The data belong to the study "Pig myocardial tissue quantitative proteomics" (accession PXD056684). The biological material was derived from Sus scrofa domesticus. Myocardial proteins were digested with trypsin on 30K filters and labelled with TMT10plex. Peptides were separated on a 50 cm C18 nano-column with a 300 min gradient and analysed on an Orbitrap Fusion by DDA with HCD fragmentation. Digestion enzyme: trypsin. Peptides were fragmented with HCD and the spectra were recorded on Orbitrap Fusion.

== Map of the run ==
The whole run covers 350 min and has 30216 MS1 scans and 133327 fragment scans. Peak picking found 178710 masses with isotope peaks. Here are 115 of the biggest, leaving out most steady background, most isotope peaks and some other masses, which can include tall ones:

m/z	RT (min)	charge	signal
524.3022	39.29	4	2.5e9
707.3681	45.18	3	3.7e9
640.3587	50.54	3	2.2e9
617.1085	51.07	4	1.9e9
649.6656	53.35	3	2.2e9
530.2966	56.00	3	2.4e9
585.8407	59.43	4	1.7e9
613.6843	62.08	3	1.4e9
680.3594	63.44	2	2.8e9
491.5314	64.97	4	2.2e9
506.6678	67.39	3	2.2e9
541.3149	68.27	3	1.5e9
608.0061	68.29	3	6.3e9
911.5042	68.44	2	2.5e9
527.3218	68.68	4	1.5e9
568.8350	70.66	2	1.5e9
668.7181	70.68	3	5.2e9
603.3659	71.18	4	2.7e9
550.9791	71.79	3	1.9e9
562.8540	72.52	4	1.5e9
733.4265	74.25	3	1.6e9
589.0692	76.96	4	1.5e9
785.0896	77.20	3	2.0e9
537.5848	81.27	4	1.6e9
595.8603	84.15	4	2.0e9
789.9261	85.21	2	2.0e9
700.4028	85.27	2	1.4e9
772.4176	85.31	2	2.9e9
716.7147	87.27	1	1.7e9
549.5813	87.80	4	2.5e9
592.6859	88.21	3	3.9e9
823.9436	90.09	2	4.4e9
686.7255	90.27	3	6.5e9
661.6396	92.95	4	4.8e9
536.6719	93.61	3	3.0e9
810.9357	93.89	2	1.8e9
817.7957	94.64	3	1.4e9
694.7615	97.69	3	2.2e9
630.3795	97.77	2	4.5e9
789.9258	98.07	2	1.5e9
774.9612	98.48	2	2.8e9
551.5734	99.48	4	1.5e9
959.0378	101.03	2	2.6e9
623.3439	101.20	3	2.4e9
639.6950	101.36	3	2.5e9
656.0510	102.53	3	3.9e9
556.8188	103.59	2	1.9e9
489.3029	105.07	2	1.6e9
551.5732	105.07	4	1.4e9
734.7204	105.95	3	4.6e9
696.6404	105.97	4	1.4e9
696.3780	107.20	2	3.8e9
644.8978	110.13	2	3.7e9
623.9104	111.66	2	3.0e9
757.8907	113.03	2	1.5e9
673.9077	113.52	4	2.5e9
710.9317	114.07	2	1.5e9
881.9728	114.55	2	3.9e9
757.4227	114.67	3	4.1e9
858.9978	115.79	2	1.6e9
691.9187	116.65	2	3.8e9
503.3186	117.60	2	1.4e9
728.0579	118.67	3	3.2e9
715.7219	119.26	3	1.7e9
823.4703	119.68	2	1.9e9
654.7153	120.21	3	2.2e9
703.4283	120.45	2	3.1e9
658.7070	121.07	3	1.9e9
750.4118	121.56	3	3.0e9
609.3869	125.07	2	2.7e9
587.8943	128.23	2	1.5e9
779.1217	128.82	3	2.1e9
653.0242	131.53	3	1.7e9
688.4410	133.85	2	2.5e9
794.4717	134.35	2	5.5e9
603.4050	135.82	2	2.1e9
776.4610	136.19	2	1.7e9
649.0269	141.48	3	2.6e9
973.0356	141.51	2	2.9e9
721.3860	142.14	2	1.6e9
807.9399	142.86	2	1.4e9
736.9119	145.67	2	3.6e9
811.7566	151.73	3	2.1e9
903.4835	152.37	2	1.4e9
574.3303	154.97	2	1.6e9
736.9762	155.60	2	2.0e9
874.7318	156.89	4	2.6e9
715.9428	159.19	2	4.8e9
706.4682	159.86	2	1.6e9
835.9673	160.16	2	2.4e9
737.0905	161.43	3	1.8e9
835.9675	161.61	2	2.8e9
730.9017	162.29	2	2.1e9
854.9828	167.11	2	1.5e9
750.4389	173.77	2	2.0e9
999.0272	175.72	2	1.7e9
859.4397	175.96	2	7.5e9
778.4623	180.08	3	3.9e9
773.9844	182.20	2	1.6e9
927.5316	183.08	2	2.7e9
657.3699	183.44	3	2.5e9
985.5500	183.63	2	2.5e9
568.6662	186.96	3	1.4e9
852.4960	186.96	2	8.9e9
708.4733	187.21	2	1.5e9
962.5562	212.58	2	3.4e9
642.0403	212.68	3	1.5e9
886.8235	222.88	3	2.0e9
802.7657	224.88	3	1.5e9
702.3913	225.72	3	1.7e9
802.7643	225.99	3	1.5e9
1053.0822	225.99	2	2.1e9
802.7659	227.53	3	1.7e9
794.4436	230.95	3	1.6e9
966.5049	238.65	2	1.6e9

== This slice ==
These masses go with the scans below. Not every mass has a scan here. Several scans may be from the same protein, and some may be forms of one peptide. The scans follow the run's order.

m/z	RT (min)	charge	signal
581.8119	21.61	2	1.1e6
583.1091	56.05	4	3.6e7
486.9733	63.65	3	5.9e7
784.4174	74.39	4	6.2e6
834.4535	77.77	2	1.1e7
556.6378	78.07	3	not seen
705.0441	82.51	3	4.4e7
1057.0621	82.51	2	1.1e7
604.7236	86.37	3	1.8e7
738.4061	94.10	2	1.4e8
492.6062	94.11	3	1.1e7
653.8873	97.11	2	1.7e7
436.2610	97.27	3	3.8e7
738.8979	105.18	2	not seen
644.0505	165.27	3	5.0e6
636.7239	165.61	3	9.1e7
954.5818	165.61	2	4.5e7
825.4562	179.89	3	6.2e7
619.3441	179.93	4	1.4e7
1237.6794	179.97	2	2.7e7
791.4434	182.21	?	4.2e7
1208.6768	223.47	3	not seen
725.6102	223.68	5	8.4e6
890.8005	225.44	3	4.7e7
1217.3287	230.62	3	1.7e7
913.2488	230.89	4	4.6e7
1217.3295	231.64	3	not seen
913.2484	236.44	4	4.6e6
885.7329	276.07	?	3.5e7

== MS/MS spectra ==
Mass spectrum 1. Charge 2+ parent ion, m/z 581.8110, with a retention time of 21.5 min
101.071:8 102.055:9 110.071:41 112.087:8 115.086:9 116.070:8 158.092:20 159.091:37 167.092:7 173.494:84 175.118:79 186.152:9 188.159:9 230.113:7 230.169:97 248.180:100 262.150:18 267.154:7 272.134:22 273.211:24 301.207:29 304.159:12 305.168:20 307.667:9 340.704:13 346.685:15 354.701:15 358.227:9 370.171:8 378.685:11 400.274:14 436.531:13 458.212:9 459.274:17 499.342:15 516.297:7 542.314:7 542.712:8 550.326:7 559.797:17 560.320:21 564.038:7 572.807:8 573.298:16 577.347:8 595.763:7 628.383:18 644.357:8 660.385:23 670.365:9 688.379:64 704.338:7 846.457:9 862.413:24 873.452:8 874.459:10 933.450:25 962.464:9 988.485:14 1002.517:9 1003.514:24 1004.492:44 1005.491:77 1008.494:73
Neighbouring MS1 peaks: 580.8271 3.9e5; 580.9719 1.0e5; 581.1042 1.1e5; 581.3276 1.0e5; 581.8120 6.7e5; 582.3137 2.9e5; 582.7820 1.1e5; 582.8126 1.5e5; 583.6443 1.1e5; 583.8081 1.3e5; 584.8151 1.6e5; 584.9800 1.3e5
Peak annotations: [(175.118, "y1 +R"), (704.338, "y5"), (862.413, "y7 +GT"), (301.207, "b1 +[TMT6plex]-A"), (358.227, "b2 +G"), (459.274, "b3 +T"), (560.320, "b4 +T"), (688.379, "b5 +Q"), (874.459, "b6 +W"), (158.092, "y1-NH3"), (272.134, "y2-NH3"), (458.212, "y3-NH3"), (542.314, "b4-H2O"), (670.365, "b5-H2O"), (273.211, "a1"), (660.385, "a5"), (572.807, "p-H2O(2+)"), (573.298, "p-NH3(2+)"), (101.071, "Q immonium"), (112.087, "R-NH3 immonium"), (159.091, "W immonium"), (230.169, "intact tag")]
Sequence: [TMT6plex]-AGTTQWNR - very high, 99%

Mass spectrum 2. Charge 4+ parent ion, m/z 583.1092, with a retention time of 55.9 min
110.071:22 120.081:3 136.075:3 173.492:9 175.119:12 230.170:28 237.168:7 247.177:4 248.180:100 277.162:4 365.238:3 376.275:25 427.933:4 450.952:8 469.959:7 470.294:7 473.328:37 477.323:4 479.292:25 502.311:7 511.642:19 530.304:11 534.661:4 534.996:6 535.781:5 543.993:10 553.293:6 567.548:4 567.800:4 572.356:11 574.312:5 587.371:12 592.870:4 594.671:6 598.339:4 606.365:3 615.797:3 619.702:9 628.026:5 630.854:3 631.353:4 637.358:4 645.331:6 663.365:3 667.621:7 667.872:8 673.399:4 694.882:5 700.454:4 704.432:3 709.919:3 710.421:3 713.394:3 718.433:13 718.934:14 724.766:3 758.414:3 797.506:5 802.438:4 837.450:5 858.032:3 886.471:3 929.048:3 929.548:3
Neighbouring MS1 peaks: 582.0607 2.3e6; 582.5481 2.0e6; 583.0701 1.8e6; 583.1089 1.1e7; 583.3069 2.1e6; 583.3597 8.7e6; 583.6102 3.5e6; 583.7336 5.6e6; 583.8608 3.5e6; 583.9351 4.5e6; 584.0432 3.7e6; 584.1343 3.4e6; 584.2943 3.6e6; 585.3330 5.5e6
Peak annotations: [(376.275, "y1 +K[TMT6plex]"), (473.328, "y2 +P"), (237.168, "y2(2+)"), (587.371, "y3 +N"), (700.454, "y4 +I"), (797.506, "y5 +P"), (592.870, "b6(2+)"), (427.933, "b7(3+) +P"), (718.433, "b9(2+) +PG"), (479.292, "b9(3+)"), (511.642, "b10(3+) +P"), (543.993, "b11(3+) +P"), (929.048, "b13(2+) +IN"), (619.702, "b13(3+)"), (709.919, "b9-NH3(2+)"), (230.170, "intact tag"), (710.421, "b9-NH3(2+)+i"), (718.934, "b9(2+)+i"), (929.548, "b13(2+)+i")]
Sequence: [TMT6plex]-AC[Carbamidomethyl]RPIK[TMT6plex]PPGPPINPK[TMT6plex] - very high, 99%

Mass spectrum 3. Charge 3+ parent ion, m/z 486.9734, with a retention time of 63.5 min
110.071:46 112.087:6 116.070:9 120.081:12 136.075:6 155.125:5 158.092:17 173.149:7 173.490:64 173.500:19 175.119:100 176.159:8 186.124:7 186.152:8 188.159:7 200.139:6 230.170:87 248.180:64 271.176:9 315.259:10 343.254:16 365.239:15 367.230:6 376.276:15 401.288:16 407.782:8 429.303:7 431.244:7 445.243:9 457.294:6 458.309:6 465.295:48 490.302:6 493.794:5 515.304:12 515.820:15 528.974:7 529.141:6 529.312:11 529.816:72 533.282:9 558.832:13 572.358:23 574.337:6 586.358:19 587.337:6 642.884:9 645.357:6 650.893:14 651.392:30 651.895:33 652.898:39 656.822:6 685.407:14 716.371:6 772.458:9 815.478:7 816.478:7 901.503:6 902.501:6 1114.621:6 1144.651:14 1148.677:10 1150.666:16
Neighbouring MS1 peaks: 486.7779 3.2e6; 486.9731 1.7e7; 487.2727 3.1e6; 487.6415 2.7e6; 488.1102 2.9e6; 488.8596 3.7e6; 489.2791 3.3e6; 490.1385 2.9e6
Peak annotations: [(175.119, "y1 +R"), (401.288, "y3 +LI"), (645.357, "y5 +DE"), (558.832, "y7(2+) +NK[TMT6plex]"), (343.254, "b1 +[TMT6plex]-I"), (457.294, "b2 +N"), (407.782, "b3(2+) +K[TMT6plex]"), (465.295, "b4(2+) +D"), (529.816, "b5(2+) +E"), (586.358, "b6(2+) +L"), (158.092, "y1-NH3"), (271.176, "y2-NH3"), (315.259, "a1"), (429.303, "a2"), (587.337, "internal NK[TMT6plex]D"), (112.087, "R-NH3 immonium"), (230.170, "intact tag")]
Sequence: [TMT6plex]-INK[TMT6plex]DELIR - very high, 99%

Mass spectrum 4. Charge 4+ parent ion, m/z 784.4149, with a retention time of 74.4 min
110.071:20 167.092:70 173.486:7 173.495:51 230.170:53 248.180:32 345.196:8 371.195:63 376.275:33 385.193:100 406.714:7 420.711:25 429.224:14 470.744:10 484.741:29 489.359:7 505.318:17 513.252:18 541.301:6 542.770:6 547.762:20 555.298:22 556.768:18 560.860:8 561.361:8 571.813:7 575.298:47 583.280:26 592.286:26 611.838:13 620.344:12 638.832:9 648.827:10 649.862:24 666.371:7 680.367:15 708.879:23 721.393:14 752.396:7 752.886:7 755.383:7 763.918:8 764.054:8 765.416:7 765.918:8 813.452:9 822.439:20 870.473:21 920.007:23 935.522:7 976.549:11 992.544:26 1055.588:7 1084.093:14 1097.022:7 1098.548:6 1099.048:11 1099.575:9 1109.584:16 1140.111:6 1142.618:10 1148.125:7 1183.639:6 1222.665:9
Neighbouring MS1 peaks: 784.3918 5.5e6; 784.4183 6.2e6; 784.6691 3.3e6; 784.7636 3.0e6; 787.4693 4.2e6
Peak annotations: [(376.275, "y1 +K[TMT6plex]"), (489.359, "y2 +L"), (1142.618, "y8"), (571.813, "y8(2+)"), (649.862, "y9(2+) +R"), (763.918, "y11(2+) +LD"), (813.452, "y12(2+) +V"), (870.473, "y13(2+) +N"), (920.007, "y14(2+) +V"), (976.549, "y15(2+) +I"), (1055.588, "y17(2+) +SA"), (1084.093, "y18(2+) +G"), (1148.125, "y19(2+) +Q"), (1183.639, "y20(2+) +A"), (575.298, "b4"), (385.193, "b5(2+) +H[Carbamidomethyl]"), (420.711, "b6(2+) +A"), (484.741, "b7(2+) +Q"), (513.252, "b8(2+) +G"), (556.768, "b9(2+) +S"), (592.286, "b10(2+) +A"), (648.827, "b11(2+) +I"), (755.383, "b13(2+) +VN"), (547.762, "b9-H2O(2+)"), (583.280, "b10-H2O(2+)"), (110.071, "H immonium"), (230.170, "intact tag")]
Sequence: [TMT6plex]-NSSGH[Carbamidomethyl]AQGSAIVNVLDRPGPC[Carbamidomethyl]QNLK[TMT6plex] - moderate, 75%

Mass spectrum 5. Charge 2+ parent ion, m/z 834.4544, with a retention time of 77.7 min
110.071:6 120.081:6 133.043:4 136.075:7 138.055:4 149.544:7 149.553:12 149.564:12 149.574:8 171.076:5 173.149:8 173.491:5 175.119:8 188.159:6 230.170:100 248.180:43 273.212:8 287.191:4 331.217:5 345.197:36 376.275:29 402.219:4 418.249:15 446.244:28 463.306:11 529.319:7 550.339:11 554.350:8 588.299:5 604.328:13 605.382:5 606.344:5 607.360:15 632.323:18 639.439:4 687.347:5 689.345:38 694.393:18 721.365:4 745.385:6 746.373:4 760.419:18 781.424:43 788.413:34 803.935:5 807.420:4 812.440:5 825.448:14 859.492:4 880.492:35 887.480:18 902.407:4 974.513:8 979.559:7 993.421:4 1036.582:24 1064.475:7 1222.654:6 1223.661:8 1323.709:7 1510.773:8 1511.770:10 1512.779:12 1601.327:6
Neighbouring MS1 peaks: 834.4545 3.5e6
Peak annotations: [(376.275, "y1 +K[TMT6plex]"), (463.306, "y2 +S"), (550.339, "y3 +S"), (607.360, "y4 +G"), (694.393, "y5 +S"), (781.424, "y6 +S"), (880.492, "y7 +V"), (979.559, "y8 +V"), (1036.582, "y9 +G"), (1222.654, "y10 +W"), (1323.709, "y11 +T"), (345.197, "b1 +[TMT6plex]-D"), (446.244, "b2 +T"), (632.323, "b3 +W"), (689.345, "b4 +G"), (788.413, "b5 +V"), (887.480, "b6 +V"), (974.513, "b7 +S"), (418.249, "a2"), (604.328, "a3"), (760.419, "a5"), (859.492, "a6"), (825.448, "p-H2O(2+)"), (230.170, "intact tag"), (1223.661, "y10+i")]
Sequence: [TMT6plex]-DTWGVVSSGSSK[TMT6plex] - very high, 99%

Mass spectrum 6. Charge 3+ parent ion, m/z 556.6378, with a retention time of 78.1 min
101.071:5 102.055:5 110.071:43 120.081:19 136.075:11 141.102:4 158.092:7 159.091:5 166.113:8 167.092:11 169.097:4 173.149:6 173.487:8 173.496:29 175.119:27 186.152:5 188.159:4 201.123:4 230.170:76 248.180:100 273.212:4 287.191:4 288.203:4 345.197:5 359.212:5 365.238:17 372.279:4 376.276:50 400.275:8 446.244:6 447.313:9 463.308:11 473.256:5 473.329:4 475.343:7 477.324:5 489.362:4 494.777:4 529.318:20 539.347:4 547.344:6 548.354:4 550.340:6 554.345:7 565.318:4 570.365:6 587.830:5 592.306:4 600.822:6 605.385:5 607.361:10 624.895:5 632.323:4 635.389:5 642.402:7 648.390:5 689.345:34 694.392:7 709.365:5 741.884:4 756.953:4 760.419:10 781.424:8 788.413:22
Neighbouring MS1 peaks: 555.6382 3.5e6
The same neutral mass as scan 5, at another charge and at about the same time. Recurring here: scan 5's b4, b5, y1, y2, y3, y4, y5 and y6.
Peak annotations: [(376.276, "y1 +K[TMT6plex]"), (463.308, "y2 +S"), (550.340, "y3 +S"), (607.361, "y4 +G"), (694.392, "y5 +S"), (781.424, "y6 +S"), (345.197, "b1 +[TMT6plex]-D"), (446.244, "b2 +T"), (632.323, "b3 +W"), (689.345, "b4 +G"), (788.413, "b5 +V"), (760.419, "a5"), (159.091, "W immonium"), (230.170, "intact tag")]
Sequence: [TMT6plex]-DTWGVVSSGSSK[TMT6plex] - very high, 99%

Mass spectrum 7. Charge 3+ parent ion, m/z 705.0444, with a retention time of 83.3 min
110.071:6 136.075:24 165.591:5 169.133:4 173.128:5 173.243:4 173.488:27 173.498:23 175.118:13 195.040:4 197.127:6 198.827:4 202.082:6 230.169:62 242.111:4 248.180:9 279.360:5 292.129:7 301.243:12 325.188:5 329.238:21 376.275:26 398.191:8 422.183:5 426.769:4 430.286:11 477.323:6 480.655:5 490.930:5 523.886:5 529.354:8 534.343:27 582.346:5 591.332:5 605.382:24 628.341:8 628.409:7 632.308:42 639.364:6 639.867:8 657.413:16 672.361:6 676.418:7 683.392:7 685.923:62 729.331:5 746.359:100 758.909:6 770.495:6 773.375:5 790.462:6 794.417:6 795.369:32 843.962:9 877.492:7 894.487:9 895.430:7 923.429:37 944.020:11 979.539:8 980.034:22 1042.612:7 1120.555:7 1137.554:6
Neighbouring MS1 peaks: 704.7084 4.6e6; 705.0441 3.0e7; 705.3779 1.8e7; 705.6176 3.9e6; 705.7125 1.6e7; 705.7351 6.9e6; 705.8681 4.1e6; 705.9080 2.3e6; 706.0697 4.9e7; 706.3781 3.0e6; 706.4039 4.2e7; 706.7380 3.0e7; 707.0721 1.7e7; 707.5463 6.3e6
Peak annotations: [(376.275, "y1 +K[TMT6plex]"), (477.323, "y2 +T"), (534.343, "y3 +G"), (605.382, "y4 +A"), (676.418, "y5 +A"), (790.462, "y6 +N"), (877.492, "y7 +S"), (632.308, "b4"), (795.369, "b5 +Y"), (923.429, "b6 +Q"), (1137.554, "b8 +IT"), (895.430, "a6"), (136.075, "Y immonium"), (230.169, "intact tag")]
Sequence: [TMT6plex]-DTGEYQITVSNAAGTK[TMT6plex] - very high, 99%

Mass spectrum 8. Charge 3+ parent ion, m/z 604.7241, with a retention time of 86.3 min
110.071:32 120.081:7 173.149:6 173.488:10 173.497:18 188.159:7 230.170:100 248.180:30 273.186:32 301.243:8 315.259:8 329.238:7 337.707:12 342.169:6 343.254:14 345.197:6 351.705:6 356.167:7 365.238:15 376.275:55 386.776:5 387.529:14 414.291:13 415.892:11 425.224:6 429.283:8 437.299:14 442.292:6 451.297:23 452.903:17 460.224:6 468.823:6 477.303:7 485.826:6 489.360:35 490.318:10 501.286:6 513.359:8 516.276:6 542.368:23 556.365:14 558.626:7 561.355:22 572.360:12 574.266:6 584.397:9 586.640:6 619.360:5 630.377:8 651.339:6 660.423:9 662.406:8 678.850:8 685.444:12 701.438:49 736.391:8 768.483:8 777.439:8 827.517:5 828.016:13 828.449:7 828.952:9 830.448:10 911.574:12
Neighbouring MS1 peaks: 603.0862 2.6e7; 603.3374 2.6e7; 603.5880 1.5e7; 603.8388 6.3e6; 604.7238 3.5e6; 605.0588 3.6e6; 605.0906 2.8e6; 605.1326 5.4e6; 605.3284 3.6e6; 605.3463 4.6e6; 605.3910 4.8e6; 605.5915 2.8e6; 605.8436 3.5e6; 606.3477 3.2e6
Peak annotations: [(376.275, "y1 +K[TMT6plex]"), (489.360, "y2 +L"), (701.438, "y4 +PD"), (911.574, "y6 +PI"), (685.444, "y8(2+) +K[TMT6plex]T"), (329.238, "b1 +[TMT6plex]-V"), (451.297, "b4(2+) +NK[TMT6plex]T"), (556.365, "b6(2+) +PI"), (662.406, "b8(2+) +PD"), (442.292, "b4-H2O(2+)"), (301.243, "a1"), (230.170, "intact tag")]
Sequence: [TMT6plex]-VNK[TMT6plex]TPIPDLK[TMT6plex] - very high, 99%

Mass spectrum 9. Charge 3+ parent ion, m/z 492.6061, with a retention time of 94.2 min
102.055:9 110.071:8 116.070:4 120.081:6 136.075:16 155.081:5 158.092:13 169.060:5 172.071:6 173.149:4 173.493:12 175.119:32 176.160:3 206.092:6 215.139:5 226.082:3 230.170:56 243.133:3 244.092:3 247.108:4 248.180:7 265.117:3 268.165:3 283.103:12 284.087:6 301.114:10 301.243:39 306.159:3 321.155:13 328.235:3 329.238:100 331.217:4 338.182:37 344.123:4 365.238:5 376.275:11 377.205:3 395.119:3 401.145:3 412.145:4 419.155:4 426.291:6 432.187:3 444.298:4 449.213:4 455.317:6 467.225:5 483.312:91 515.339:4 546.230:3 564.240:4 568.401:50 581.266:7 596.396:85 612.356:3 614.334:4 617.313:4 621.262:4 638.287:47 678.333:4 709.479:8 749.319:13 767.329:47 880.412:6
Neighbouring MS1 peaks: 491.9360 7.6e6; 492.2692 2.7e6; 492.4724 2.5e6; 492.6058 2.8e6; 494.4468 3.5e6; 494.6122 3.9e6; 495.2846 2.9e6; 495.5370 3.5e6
Peak annotations: [(175.119, "y1 +R"), (338.182, "y2 +Y"), (467.225, "y3 +E"), (581.266, "y4 +N"), (638.287, "y5 +G"), (767.329, "y6 +E"), (880.412, "y7 +I"), (329.238, "b1 +[TMT6plex]-V"), (426.291, "b2 +P"), (483.312, "b3 +G"), (596.396, "b4 +L"), (709.479, "b5 +I"), (158.092, "y1-NH3"), (321.155, "y2-NH3"), (449.213, "y3-H2O"), (564.240, "y4-NH3"), (621.262, "y5-NH3"), (749.319, "y6-H2O"), (301.243, "a1"), (455.317, "a3"), (568.401, "a4"), (155.081, "internal PG"), (172.071, "internal GN"), (215.139, "internal IE-CO"), (226.082, "internal NE-H2O"), (243.133, "internal IE"), (244.092, "internal NE"), (268.165, "internal PGL"), (283.103, "internal EGN-H2O"), (301.114, "internal EGN"), (102.055, "E immonium"), (136.075, "Y immonium"), (230.170, "intact tag")]
Sequence: [TMT6plex]-VPGLIEGNEYR - very high, 99%

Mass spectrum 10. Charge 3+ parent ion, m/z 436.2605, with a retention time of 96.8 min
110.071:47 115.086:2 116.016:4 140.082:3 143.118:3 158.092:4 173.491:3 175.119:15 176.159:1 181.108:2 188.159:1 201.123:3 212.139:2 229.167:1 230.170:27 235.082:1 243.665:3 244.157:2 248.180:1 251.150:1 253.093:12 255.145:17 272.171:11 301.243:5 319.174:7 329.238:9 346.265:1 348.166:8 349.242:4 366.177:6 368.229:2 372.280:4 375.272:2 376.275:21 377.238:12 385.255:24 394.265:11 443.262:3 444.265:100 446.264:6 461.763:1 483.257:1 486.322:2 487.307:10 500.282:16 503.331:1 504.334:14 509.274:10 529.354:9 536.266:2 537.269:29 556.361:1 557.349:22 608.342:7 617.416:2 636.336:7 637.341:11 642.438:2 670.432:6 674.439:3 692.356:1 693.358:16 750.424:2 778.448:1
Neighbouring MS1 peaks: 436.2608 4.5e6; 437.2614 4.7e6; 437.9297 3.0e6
Peak annotations: [(175.119, "y1 +R"), (272.171, "y2 +P"), (385.255, "y3 +L"), (500.282, "y4 +D"), (637.341, "y5 +H"), (319.174, "y5(2+)"), (750.424, "y6 +I"), (329.238, "b1 +[TMT6plex]-V"), (444.265, "b2 +D"), (557.349, "b3 +I"), (670.432, "b4 +I"), (461.763, "b6(2+) +HD"), (158.092, "y1-NH3"), (255.145, "y2-NH3"), (368.229, "y3-NH3"), (483.257, "y4-NH3"), (301.243, "a1"), (529.354, "a3"), (642.438, "a4"), (251.150, "internal IH"), (253.093, "internal HD"), (366.177, "internal IHD"), (110.071, "H immonium"), (230.170, "intact tag")]
Sequence: [TMT6plex]-VDIIHDLPR - very high, 99%

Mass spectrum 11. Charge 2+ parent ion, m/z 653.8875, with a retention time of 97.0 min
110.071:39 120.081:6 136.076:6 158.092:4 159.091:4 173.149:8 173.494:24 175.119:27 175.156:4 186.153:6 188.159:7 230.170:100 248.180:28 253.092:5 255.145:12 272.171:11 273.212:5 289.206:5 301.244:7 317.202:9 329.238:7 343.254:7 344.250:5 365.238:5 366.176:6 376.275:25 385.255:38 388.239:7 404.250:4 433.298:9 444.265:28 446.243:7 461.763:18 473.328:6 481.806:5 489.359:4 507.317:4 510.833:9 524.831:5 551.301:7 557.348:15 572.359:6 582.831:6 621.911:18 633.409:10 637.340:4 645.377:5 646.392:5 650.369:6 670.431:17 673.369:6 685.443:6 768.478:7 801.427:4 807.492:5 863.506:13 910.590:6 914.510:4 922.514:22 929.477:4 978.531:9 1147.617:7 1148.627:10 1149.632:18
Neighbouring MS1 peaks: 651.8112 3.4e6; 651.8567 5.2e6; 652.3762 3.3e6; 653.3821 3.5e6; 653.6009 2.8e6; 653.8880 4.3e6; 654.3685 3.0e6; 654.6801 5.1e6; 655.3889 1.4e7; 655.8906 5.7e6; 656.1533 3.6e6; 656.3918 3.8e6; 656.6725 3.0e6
The same neutral mass as scan 10, in a different charge state and at about the same time. Recurring here: that scan's b2, b3, b4, b6(2+), y1, y2, y3 and y5.
Peak annotations: [(175.119, "y1 +R"), (272.171, "y2 +P"), (385.255, "y3 +L"), (637.340, "y5 +HD"), (863.506, "y7 +II"), (978.531, "y8 +D"), (329.238, "b1 +[TMT6plex]-V"), (444.265, "b2 +D"), (557.348, "b3 +I"), (670.431, "b4 +I"), (807.492, "b5 +H"), (404.250, "b5(2+)"), (922.514, "b6 +D"), (461.763, "b6(2+)"), (158.092, "y1-NH3"), (255.145, "y2-NH3"), (301.244, "a1"), (645.377, "p-NH3(2+)"), (366.176, "internal IHD"), (110.071, "H immonium"), (230.170, "intact tag")]
Sequence: [TMT6plex]-VDIIHDLPR - very high, 99%

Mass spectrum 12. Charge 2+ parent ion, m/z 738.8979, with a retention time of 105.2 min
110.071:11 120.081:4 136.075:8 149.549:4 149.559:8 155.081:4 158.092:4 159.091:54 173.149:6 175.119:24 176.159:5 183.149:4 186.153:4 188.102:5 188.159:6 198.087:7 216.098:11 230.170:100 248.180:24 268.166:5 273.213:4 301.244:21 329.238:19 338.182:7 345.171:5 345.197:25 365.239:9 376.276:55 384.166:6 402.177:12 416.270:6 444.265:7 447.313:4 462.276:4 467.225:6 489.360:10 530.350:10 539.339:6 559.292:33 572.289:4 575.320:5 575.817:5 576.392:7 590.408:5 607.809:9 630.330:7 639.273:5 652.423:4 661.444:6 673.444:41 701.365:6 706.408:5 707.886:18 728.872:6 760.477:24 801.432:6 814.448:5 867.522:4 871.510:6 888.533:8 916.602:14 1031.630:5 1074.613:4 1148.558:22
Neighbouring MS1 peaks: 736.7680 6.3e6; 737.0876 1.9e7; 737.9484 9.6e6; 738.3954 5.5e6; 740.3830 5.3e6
Against scan 9, the neutral mass is about 0.98 Da heavier. Recurring here: scan 9's b1, y1, y2 and y3. Moved by the same mass: scan 9's y5 to 639.273.
Peak annotations: [(175.119, "y1 +R"), (338.182, "y2 +Y"), (467.225, "y3 +E"), (639.273, "y5 +GN[Deamidated]"), (1148.558, "y10"), (329.238, "b1 +[TMT6plex]-V"), (158.092, "y1-NH3"), (301.244, "a1"), (136.075, "Y immonium"), (230.170, "intact tag")]
Sequence: [TMT6plex]-VPGLIEGN[Deamidated]EYR - moderate, 70%

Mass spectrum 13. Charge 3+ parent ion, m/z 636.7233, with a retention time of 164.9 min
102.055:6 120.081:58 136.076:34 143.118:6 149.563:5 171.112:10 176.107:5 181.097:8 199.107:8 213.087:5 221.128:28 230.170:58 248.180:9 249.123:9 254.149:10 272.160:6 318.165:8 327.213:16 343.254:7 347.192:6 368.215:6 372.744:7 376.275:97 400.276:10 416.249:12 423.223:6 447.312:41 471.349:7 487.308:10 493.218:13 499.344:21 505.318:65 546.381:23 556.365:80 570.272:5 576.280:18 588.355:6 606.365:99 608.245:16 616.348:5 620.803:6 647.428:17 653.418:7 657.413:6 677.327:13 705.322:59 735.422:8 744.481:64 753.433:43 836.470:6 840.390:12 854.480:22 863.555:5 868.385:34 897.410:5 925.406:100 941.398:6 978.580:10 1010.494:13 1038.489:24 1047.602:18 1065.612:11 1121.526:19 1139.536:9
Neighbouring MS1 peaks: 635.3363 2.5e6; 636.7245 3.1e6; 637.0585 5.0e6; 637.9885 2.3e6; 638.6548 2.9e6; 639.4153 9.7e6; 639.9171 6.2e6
Peak annotations: [(376.275, "y1 +K[TMT6plex]"), (447.312, "y2 +A"), (546.381, "y3 +V"), (647.428, "y4 +T"), (744.481, "y5 +P"), (372.744, "y5(2+)"), (343.254, "b1 +[TMT6plex]-I"), (400.276, "b2 +G"), (499.344, "b3 +V"), (556.365, "b4 +G"), (653.418, "b5 +P"), (863.555, "b7 +PL"), (978.580, "b8 +D"), (1065.612, "b9 +S"), (1047.602, "b9-H2O"), (471.349, "a3"), (254.149, "internal VGP"), (272.160, "internal TVA"), (423.223, "internal PPLD"), (230.170, "intact tag")]
Sequence: [TMT6plex]-IGVGPPLDSVPTVAK[TMT6plex] - very high, 99%

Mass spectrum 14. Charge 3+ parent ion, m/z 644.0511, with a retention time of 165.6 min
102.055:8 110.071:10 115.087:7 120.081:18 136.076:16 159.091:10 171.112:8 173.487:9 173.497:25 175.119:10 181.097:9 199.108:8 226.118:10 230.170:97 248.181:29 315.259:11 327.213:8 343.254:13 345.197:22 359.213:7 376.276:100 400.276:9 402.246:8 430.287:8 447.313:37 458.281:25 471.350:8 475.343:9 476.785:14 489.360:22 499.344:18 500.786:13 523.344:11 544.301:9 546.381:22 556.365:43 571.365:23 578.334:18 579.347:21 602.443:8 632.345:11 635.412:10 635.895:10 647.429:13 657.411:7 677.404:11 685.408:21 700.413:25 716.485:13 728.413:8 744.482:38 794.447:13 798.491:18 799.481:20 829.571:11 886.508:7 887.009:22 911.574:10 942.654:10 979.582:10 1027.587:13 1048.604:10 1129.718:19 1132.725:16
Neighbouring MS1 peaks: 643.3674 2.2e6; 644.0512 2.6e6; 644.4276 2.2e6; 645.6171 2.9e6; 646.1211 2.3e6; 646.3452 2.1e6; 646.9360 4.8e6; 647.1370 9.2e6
Compared with scan 13, the neutral mass is about 21.98 Da heavier. The peaks in common include scan 13's b2, b3, b4, y1, y2, y3, y4 and y5.
Peak annotations: [(376.276, "y1 +K[TMT6plex]"), (447.313, "y2 +A"), (546.381, "y3 +V"), (647.429, "y4 +T"), (744.482, "y5 +P"), (794.447, "y14(2+)"), (343.254, "b1 +[TMT6plex]-I"), (400.276, "b2 +G"), (499.344, "b3 +V"), (556.365, "b4 +G"), (430.287, "y2-NH3"), (635.412, "b5-H2O"), (315.259, "a1"), (471.350, "a3"), (230.170, "intact tag")]
Sequence: [TMT6plex]-IGVGPPLDSVPTVAK[TMT6plex] and a sodium ion in place of a proton (+21.982 Da), position not fixed by the fragments - high, 90%

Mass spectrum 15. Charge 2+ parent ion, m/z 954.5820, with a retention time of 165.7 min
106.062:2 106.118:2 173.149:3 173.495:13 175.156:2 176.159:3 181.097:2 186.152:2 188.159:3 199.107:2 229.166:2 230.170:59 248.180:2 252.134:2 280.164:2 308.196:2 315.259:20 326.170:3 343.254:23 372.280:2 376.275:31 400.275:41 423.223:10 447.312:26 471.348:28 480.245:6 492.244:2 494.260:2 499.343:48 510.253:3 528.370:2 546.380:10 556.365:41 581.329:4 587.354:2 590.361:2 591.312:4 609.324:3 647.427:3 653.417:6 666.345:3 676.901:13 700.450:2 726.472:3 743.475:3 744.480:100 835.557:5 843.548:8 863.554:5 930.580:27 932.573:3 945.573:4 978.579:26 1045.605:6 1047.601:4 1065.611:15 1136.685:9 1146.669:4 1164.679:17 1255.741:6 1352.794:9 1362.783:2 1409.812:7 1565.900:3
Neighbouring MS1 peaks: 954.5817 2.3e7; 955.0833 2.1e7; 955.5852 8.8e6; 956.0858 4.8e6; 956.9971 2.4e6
Same neutral mass as scan 13, at another charge. Shared peaks include scan 13's b7, b8, b9, y1, y2, y3, y4 and y5.
Peak annotations: [(376.275, "y1 +K[TMT6plex]"), (447.312, "y2 +A"), (546.380, "y3 +V"), (647.427, "y4 +T"), (744.480, "y5 +P"), (843.548, "y6 +V"), (930.580, "y7 +S"), (1045.605, "y8 +D"), (1255.741, "y10 +PL"), (1352.794, "y11 +P"), (676.901, "y11(2+)"), (1409.812, "y12 +G"), (1565.900, "y14 +GV"), (343.254, "b1 +[TMT6plex]-I"), (400.275, "b2 +G"), (499.343, "b3 +V"), (556.365, "b4 +G"), (653.417, "b5 +P"), (863.554, "b7 +PL"), (978.579, "b8 +D"), (1065.611, "b9 +S"), (1164.679, "b10 +V"), (1362.783, "b12 +PT"), (528.370, "y3-H2O"), (726.472, "y5-H2O"), (1047.601, "b9-H2O"), (1146.669, "b10-H2O"), (315.259, "a1"), (372.280, "a2"), (471.348, "a3"), (835.557, "a7"), (1136.685, "a10"), (945.573, "p-H2O(2+)"), (181.097, "internal PT-H2O"), (199.107, "internal PT"), (252.134, "internal GPP"), (308.196, "internal PPL"), (326.170, "internal PLD"), (423.223, "internal PPLD"), (510.253, "internal PPLDS"), (609.324, "internal PPLDSV"), (230.170, "intact tag")]
Sequence: [TMT6plex]-IGVGPPLDSVPTVAK[TMT6plex] - very high, 99%

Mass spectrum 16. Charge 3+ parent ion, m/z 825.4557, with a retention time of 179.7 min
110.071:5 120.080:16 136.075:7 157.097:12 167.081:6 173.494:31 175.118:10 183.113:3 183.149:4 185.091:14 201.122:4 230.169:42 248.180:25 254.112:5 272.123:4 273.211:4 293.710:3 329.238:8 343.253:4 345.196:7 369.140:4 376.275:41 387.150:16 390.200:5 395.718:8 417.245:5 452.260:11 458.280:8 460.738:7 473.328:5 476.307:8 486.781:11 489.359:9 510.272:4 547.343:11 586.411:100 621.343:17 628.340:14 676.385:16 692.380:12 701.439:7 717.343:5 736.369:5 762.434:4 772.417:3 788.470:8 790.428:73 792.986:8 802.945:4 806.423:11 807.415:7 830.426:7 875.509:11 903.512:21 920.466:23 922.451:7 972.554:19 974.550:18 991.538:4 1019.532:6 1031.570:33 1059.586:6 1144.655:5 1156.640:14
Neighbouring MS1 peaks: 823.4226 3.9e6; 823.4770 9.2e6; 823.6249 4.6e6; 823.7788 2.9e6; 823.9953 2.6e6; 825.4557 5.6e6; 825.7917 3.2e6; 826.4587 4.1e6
Peak annotations: [(376.275, "y1 +K[TMT6plex]"), (489.359, "y2 +I"), (586.411, "y3 +P"), (293.710, "y3(2+)"), (701.439, "y4 +D"), (788.470, "y5 +S"), (875.509, "y6 +S"), (972.554, "y7 +P"), (486.781, "y7(2+)"), (1059.586, "y8 +S"), (1156.640, "y9 +P"), (329.238, "b1 +[TMT6plex]-V"), (476.307, "b2 +F"), (547.343, "b3 +A"), (676.385, "b4 +E"), (790.428, "b5 +N"), (903.512, "b6 +L"), (974.550, "b7 +A"), (1031.570, "b8 +G"), (1144.655, "b9 +L"), (772.417, "b5-H2O"), (762.434, "a5"), (157.097, "internal SP-CO"), (167.081, "internal SP-H2O"), (183.113, "internal LS-H2O"), (185.091, "internal SP"), (201.122, "internal LS"), (254.112, "internal SSP-H2O"), (272.123, "internal SSP"), (387.150, "internal PSSD"), (120.080, "F immonium"), (230.169, "intact tag")]
Sequence: [TMT6plex]-VFAENLAGLSSPSPSSDPIK[TMT6plex] - very high, 99%

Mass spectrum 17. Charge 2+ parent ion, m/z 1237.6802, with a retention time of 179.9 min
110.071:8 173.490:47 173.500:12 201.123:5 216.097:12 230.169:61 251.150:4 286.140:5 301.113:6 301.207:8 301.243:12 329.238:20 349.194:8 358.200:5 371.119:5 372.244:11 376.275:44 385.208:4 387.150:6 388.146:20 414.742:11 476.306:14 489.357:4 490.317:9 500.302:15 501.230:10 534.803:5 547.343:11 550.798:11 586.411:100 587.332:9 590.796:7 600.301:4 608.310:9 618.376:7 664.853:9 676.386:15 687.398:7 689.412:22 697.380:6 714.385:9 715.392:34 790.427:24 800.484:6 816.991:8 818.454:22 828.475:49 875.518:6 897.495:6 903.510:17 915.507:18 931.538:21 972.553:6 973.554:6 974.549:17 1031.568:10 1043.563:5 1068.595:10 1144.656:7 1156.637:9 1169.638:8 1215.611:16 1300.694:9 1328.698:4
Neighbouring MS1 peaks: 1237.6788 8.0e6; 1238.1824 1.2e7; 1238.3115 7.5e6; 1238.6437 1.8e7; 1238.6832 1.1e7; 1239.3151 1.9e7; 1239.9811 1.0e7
The same neutral mass as scan 16, at another charge and at about the same time. Shared peaks include scan 16's b7, b8, b9, y1, y2, y3, y7 and y9.
Peak annotations: [(376.275, "y1 +K[TMT6plex]"), (489.357, "y2 +I"), (586.411, "y3 +P"), (972.553, "y7"), (1156.637, "y9 +PS"), (329.238, "b1 +[TMT6plex]-V"), (476.306, "b2 +F"), (547.343, "b3 +A"), (676.386, "b4 +E"), (790.427, "b5 +N"), (903.510, "b6 +L"), (974.549, "b7 +A"), (1031.568, "b8 +G"), (1144.656, "b9 +L"), (301.243, "a1"), (875.518, "a6"), (385.208, "internal LSSP"), (387.150, "internal PSSD"), (230.169, "intact tag"), (973.554, "y7+i")]
Sequence: [TMT6plex]-VFAENLAGLSSPSPSSDPIK[TMT6plex] - very high, 99%
Probably mixed in: [TMT6plex]-AAQSQLSQGDLVVAIDGVNTDTMTHLEAQNK[TMT6plex], 3+, precursor 1238.31. Ions: b2 372.244, y2 490.317, b3 500.302, b4 587.332, y3 618.376, y4 689.412, b5 715.392, y5 818.454, b6 828.475, b7 915.507, y6 931.538, b8 1043.563, y7 1068.595, y8 1169.638, b10 1215.611, b11 1328.698

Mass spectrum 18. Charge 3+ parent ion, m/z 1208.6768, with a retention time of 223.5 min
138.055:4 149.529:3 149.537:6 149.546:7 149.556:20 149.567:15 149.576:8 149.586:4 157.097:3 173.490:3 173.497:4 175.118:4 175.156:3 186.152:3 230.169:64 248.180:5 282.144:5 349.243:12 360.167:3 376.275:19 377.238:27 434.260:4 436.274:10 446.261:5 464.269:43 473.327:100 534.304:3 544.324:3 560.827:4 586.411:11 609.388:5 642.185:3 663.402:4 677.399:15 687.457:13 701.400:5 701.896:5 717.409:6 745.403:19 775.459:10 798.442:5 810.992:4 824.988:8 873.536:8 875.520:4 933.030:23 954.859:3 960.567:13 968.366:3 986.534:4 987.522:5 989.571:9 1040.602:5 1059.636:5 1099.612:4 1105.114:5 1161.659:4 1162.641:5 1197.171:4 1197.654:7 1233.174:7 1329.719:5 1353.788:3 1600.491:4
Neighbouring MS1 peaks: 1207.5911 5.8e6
Peak annotations: [(376.275, "y1 +K[TMT6plex]"), (473.327, "y2 +P"), (586.411, "y3 +L"), (687.457, "y4 +T"), (873.536, "y5 +W"), (960.567, "y6 +S"), (1059.636, "y7 +V"), (377.238, "b1 +[TMT6plex]-F"), (464.269, "b2 +S"), (745.403, "b5 +PPS"), (1353.788, "b9"), (677.399, "b9(2+)"), (775.459, "b11(2+) +PV"), (824.988, "b12(2+) +V"), (875.520, "b13(2+) +T"), (933.030, "b14(2+) +D"), (989.571, "b15(2+) +I"), (446.261, "b2-H2O"), (717.409, "b10-NH3(2+)"), (349.243, "a1"), (436.274, "a2"), (282.144, "internal SPP"), (609.388, "internal PPGK[TMT6plex]"), (230.169, "intact tag")]
Sequence: [TMT6plex]-FSPPSPPGK[TMT6plex]PVVTDITENAATVSWTLPK[TMT6plex] - very high, 99%

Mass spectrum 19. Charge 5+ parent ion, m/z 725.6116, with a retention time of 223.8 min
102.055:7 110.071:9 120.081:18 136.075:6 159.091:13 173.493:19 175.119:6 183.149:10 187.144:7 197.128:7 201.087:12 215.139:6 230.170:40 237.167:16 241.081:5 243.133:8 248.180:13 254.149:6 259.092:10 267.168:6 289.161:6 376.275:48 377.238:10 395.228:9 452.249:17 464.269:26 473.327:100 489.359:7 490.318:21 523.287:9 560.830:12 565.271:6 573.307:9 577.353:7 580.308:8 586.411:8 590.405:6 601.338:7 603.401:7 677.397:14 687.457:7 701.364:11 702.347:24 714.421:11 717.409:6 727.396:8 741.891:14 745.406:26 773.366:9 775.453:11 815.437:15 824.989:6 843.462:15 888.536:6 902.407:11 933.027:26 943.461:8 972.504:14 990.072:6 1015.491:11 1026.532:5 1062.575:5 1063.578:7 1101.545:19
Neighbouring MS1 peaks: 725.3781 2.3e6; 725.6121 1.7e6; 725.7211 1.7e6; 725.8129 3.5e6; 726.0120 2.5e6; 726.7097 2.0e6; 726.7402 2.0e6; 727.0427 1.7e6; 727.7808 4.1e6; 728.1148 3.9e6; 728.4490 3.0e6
The same neutral mass as scan 18, in a different charge state and at about the same time. The peaks in common include that scan's b9(2+), b11(2+), b12(2+), b14(2+), y1, y2, y3 and y4.
Peak annotations: [(376.275, "y1 +K[TMT6plex]"), (473.327, "y2 +P"), (237.167, "y2(2+)"), (586.411, "y3 +L"), (687.457, "y4 +T"), (377.238, "b1 +[TMT6plex]-F"), (464.269, "b2 +S"), (745.406, "b5 +PPS"), (677.397, "b9(2+)"), (775.453, "b11(2+) +PV"), (824.989, "b12(2+) +V"), (933.027, "b14(2+) +TD"), (815.437, "y13-NH3(2+)"), (727.396, "b5-H2O"), (717.409, "b10-NH3(2+)"), (187.144, "internal IT-CO"), (197.128, "internal PV"), (215.139, "internal IT"), (102.055, "E immonium"), (120.081, "F immonium"), (159.091, "W immonium"), (230.170, "intact tag")]
Sequence: [TMT6plex]-FSPPSPPGK[TMT6plex]PVVTDITENAATVSWTLPK[TMT6plex] - high, 90%
Probably mixed in: [TMT6plex]-DLNELQTLIEAHFENR, 3+, precursor 724.38. Ions: y1 175.119, y2 289.161, y4 565.271, b4 701.364, y6 773.366, y7 902.407, y8 1015.491

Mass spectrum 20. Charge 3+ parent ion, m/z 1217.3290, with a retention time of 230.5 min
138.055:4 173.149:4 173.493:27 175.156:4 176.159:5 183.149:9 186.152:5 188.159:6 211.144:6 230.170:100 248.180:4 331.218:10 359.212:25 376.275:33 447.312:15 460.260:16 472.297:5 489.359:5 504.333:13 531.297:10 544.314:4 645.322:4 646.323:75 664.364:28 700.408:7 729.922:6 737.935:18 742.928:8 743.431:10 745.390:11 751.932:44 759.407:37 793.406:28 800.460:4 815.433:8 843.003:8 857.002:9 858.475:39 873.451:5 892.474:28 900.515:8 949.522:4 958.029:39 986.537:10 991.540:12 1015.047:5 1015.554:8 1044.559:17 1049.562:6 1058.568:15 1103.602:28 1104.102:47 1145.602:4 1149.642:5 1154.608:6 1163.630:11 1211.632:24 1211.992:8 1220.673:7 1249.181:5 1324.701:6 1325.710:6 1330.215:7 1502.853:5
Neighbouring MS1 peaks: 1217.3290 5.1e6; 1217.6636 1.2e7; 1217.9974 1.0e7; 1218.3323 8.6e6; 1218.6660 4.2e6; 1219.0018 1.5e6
Peak annotations: [(376.275, "y1 +K[TMT6plex]"), (504.333, "y2 +Q"), (664.364, "y3 +C[Carbamidomethyl]"), (793.406, "y4 +E"), (892.474, "y5 +V"), (991.540, "y6 +V"), (1154.608, "y7 +Y"), (1211.632, "y8 +G"), (1324.701, "y9 +L"), (359.212, "b1 +[TMT6plex]-E"), (460.260, "b2 +T"), (531.297, "b3 +A"), (646.323, "b4 +D"), (759.407, "b5 +L"), (858.475, "b6 +V"), (1044.559, "b7 +W"), (1145.602, "b8 +T"), (1502.853, "b9 +K[TMT6plex]"), (751.932, "b9(2+)"), (800.460, "b10(2+) +P"), (857.002, "b11(2+) +L"), (900.515, "b12(2+) +S"), (958.029, "b13(2+) +D"), (986.537, "b14(2+) +G"), (1015.047, "b15(2+) +G"), (1058.568, "b16(2+) +S"), (1163.630, "b18(2+) +PI"), (1330.215, "b21(2+) +LGY"), (742.928, "b9-H2O(2+)"), (949.522, "b13-NH3(2+)"), (1049.562, "b16-H2O(2+)"), (331.218, "a1"), (183.149, "internal PL-CO"), (211.144, "internal PL"), (544.314, "internal PILGY"), (230.170, "intact tag"), (743.431, "b9-H2O(2+)+i"), (1015.554, "b15(2+)+i"), (1325.710, "y9+i")]
Sequence: [TMT6plex]-ETADLVWTK[TMT6plex]PLSDGGSPILGYVVEC[Carbamidomethyl]QK[TMT6plex] - very high, 99%

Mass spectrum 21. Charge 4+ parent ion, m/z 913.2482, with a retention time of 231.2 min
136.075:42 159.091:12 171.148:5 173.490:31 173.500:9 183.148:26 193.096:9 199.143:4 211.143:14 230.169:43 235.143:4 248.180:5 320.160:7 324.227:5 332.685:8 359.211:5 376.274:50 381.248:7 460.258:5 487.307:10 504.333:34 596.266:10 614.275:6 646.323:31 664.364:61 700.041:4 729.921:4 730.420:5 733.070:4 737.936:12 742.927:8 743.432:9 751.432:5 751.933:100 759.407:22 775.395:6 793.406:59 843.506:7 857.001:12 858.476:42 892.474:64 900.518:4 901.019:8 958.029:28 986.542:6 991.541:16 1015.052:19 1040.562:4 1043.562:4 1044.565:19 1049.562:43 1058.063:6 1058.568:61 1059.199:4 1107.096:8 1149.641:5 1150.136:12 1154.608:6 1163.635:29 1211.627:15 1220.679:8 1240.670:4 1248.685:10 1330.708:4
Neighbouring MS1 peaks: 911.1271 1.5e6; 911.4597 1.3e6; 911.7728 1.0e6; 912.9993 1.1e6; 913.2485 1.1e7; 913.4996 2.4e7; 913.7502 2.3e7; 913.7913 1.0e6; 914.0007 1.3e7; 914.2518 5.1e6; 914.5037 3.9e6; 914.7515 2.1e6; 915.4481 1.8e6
The same neutral mass as scan 20, in a different charge state. The peaks in common include that scan's y1, y2, y3, y4, y5, y6, y7 and y8.
Peak annotations: [(376.274, "y1 +K[TMT6plex]"), (504.333, "y2 +Q"), (664.364, "y3 +C[Carbamidomethyl]"), (332.685, "y3(2+)"), (793.406, "y4 +E"), (892.474, "y5 +V"), (991.541, "y6 +V"), (1154.608, "y7 +Y"), (1211.627, "y8 +G"), (1040.562, "y24(3+)"), (359.211, "b1 +[TMT6plex]-E"), (460.258, "b2 +T"), (646.323, "b4 +AD"), (759.407, "b5 +L"), (858.476, "b6 +V"), (751.933, "b9(2+) +WTK[TMT6plex]"), (857.001, "b11(2+) +PL"), (900.518, "b12(2+) +S"), (958.029, "b13(2+) +D"), (986.542, "b14(2+) +G"), (1015.052, "b15(2+) +G"), (1058.568, "b16(2+) +S"), (1107.096, "b17(2+) +P"), (1163.635, "b18(2+) +I"), (1248.685, "b20(2+) +LG"), (487.307, "y2-NH3"), (775.395, "y4-H2O"), (742.927, "b9-H2O(2+)"), (1049.562, "b16-H2O(2+)"), (171.148, "internal VV-CO"), (183.148, "internal PL-CO"), (199.143, "internal VV"), (211.143, "internal PL"), (320.160, "internal GYV"), (324.227, "internal PIL"), (381.248, "internal PILG"), (136.075, "Y immonium"), (159.091, "W immonium"), (230.169, "intact tag"), (743.432, "b9-H2O(2+)+i"), (901.019, "b12(2+)+i")]
Sequence: [TMT6plex]-ETADLVWTK[TMT6plex]PLSDGGSPILGYVVEC[Carbamidomethyl]QK[TMT6plex] - very high, 99%

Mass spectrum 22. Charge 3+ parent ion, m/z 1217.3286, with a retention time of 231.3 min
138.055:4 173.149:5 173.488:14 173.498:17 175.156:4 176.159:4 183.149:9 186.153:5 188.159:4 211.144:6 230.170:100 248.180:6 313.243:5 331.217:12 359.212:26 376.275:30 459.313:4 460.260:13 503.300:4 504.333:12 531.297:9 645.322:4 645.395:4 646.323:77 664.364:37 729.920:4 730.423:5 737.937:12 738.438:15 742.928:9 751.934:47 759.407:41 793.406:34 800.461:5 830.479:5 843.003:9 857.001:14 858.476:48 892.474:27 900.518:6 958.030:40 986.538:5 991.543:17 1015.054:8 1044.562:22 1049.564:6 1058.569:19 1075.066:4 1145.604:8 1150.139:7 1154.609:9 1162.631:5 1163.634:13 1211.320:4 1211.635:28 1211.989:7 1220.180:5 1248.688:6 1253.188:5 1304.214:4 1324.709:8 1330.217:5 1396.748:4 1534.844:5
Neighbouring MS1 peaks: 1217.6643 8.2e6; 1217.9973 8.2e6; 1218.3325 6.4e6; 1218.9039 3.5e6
The same neutral mass as scan 21, in a different charge state and at about the same time. The peaks in common include scan 21's y1, y2, y3, y4, y5, y6, y7 and y8.
Peak annotations: [(376.275, "y1 +K[TMT6plex]"), (504.333, "y2 +Q"), (664.364, "y3 +C[Carbamidomethyl]"), (793.406, "y4 +E"), (892.474, "y5 +V"), (991.543, "y6 +V"), (1154.609, "y7 +Y"), (1211.635, "y8 +G"), (1324.709, "y9 +L"), (1534.844, "y11 +PI"), (1253.188, "y19(2+)"), (1396.748, "y21(2+) +WT"), (359.212, "b1 +[TMT6plex]-E"), (460.260, "b2 +T"), (531.297, "b3 +A"), (646.323, "b4 +D"), (759.407, "b5 +L"), (858.476, "b6 +V"), (1044.562, "b7 +W"), (1145.604, "b8 +T"), (751.934, "b9(2+) +K[TMT6plex]"), (800.461, "b10(2+) +P"), (857.001, "b11(2+) +L"), (900.518, "b12(2+) +S"), (958.030, "b13(2+) +D"), (986.538, "b14(2+) +G"), (1015.054, "b15(2+) +G"), (1058.569, "b16(2+) +S"), (1163.634, "b18(2+) +PI"), (1220.180, "b19(2+) +L"), (1248.688, "b20(2+) +G"), (1330.217, "b21(2+) +Y"), (742.928, "b9-H2O(2+)"), (1049.564, "b16-H2O(2+)"), (331.217, "a1"), (503.300, "a3"), (830.479, "a6"), (1211.320, "p-H2O(3+)"), (183.149, "internal PL-CO"), (211.144, "internal PL"), (459.313, "internal TK[TMT6plex]"), (645.395, "internal WTK[TMT6plex]"), (230.170, "intact tag")]
Sequence: [TMT6plex]-ETADLVWTK[TMT6plex]PLSDGGSPILGYVVEC[Carbamidomethyl]QK[TMT6plex] - very high, 99%

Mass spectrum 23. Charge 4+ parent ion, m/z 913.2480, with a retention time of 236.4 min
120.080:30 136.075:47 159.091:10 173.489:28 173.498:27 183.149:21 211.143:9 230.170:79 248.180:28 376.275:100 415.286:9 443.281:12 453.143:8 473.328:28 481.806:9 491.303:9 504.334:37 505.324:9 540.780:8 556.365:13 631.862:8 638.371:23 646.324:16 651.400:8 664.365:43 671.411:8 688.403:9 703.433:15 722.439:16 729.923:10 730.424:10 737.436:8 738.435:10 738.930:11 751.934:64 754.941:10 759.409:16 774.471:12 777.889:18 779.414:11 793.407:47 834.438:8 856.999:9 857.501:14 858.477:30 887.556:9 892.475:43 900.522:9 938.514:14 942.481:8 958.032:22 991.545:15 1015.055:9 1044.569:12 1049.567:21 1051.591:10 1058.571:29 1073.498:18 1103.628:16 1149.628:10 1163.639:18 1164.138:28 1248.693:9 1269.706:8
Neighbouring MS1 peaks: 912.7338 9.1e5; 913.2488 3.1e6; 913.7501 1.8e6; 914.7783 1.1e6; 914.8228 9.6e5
The same precursor as scan 21, but 5 min later. Shared peaks include that scan's b18(2+), b20(2+), y1, y2, y3, y4, y5 and y6.
Peak annotations: [(376.275, "y1 +K[TMT6plex]"), (504.334, "y2 +Q"), (664.365, "y3 +C[Carbamidomethyl]"), (793.407, "y4 +E"), (892.475, "y5 +V"), (991.545, "y6 +V"), (646.324, "b4"), (759.409, "b5 +L"), (858.477, "b6 +V"), (751.934, "b9(2+) +WTK[TMT6plex]"), (856.999, "b11(2+) +PL"), (900.522, "b12(2+) +S"), (958.032, "b13(2+) +D"), (1015.055, "b15(2+) +GG"), (1058.571, "b16(2+) +S"), (1163.639, "b18(2+) +PI"), (1248.693, "b20(2+) +LG"), (1049.567, "b16-H2O(2+)"), (183.149, "internal PL-CO"), (211.143, "internal PL"), (556.365, "internal TK[TMT6plex]P"), (136.075, "Y immonium"), (159.091, "W immonium"), (230.170, "intact tag"), (857.501, "b11(2+)+i"), (1164.138, "b18(2+)+i")]
Sequence: [TMT6plex]-ETADLVWTK[TMT6plex]PLSDGGSPILGYVVEC[Carbamidomethyl]QK[TMT6plex] - very high, 99%

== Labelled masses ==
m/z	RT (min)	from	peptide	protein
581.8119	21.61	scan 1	[TMT6plex]-AGTTQWNR	Titin (A0A8D1CN76)
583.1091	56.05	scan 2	[TMT6plex]-AC[Carbamidomethyl]RPIK[TMT6plex]PPGPPINPK[TMT6plex]	Titin (A0A8D1CN76)
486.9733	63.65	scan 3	[TMT6plex]-INK[TMT6plex]DELIR	Titin (A0A8D1CN76)
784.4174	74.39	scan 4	[TMT6plex]-NSSGH[Carbamidomethyl]AQGSAIVNVLDRPGPC[Carbamidomethyl]QNLK[TMT6plex] (uncertain)	Titin (A0A8D1CN76), if the peptide is right
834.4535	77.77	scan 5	[TMT6plex]-DTWGVVSSGSSK[TMT6plex]	Titin (A0A8D1CN76)
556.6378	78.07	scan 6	[TMT6plex]-DTWGVVSSGSSK[TMT6plex]	Titin (A0A8D1CN76)
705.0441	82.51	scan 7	[TMT6plex]-DTGEYQITVSNAAGTK[TMT6plex]	Titin (A0A8D1CN76)
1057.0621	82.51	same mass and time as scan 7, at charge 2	[TMT6plex]-DTGEYQITVSNAAGTK[TMT6plex]	Titin (A0A8D1CN76)
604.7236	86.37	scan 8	[TMT6plex]-VNK[TMT6plex]TPIPDLK[TMT6plex]	Titin (A0A8D1CN76)
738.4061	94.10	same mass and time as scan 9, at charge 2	[TMT6plex]-VPGLIEGNEYR	Titin (A0A8D1CN76)
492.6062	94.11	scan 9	[TMT6plex]-VPGLIEGNEYR	Titin (A0A8D1CN76)
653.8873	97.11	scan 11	[TMT6plex]-VDIIHDLPR	Titin (A0A8D1CN76)
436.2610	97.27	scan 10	[TMT6plex]-VDIIHDLPR	Titin (A0A8D1CN76)
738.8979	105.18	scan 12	[TMT6plex]-VPGLIEGN[Deamidated]EYR (uncertain)	Titin (A0A8D1CN76), if the peptide is right
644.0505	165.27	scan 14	[TMT6plex]-IGVGPPLDSVPTVAK[TMT6plex] with a sodium ion in place of a proton (+21.982 Da); the site is not settled	Titin (A0A8D1CN76)
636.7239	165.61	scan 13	[TMT6plex]-IGVGPPLDSVPTVAK[TMT6plex]	Titin (A0A8D1CN76)
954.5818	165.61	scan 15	[TMT6plex]-IGVGPPLDSVPTVAK[TMT6plex]	Titin (A0A8D1CN76)
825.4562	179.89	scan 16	[TMT6plex]-VFAENLAGLSSPSPSSDPIK[TMT6plex]	Titin (A0A8D1CN76)
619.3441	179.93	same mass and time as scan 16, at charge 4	[TMT6plex]-VFAENLAGLSSPSPSSDPIK[TMT6plex]	Titin (A0A8D1CN76)
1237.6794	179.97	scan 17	[TMT6plex]-VFAENLAGLSSPSPSSDPIK[TMT6plex]	Titin (A0A8D1CN76)
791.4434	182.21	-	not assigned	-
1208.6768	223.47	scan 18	[TMT6plex]-FSPPSPPGK[TMT6plex]PVVTDITENAATVSWTLPK[TMT6plex]	Titin (A0A8D1CN76)
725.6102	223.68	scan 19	[TMT6plex]-FSPPSPPGK[TMT6plex]PVVTDITENAATVSWTLPK[TMT6plex]	Titin (A0A8D1CN76)
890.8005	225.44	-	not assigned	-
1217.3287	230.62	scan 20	[TMT6plex]-ETADLVWTK[TMT6plex]PLSDGGSPILGYVVEC[Carbamidomethyl]QK[TMT6plex]	Titin (A0A8D1CN76)
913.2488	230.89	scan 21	[TMT6plex]-ETADLVWTK[TMT6plex]PLSDGGSPILGYVVEC[Carbamidomethyl]QK[TMT6plex]	Titin (A0A8D1CN76)
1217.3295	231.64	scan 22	[TMT6plex]-ETADLVWTK[TMT6plex]PLSDGGSPILGYVVEC[Carbamidomethyl]QK[TMT6plex]	Titin (A0A8D1CN76)
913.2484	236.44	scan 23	[TMT6plex]-ETADLVWTK[TMT6plex]PLSDGGSPILGYVVEC[Carbamidomethyl]QK[TMT6plex]	Titin (A0A8D1CN76)
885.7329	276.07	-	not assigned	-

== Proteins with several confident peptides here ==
- Scans 1, 2, 3, 5, 6, 7, 8, 9, 10, 11, 13, 14, 15, 16, 17, 18, 19, 20, 21, 22 and 23: 12 peptides of Titin (A0A8D1CN76). These scans cover residues 11174-11189, 11246-11257, 11281-11295, 11298-11325, 11349-11358, 11374-11408, 11415-11457, 11463-11473 and 11552-11560 of its 27023 residues. Scans 4 and 12 may belong here too.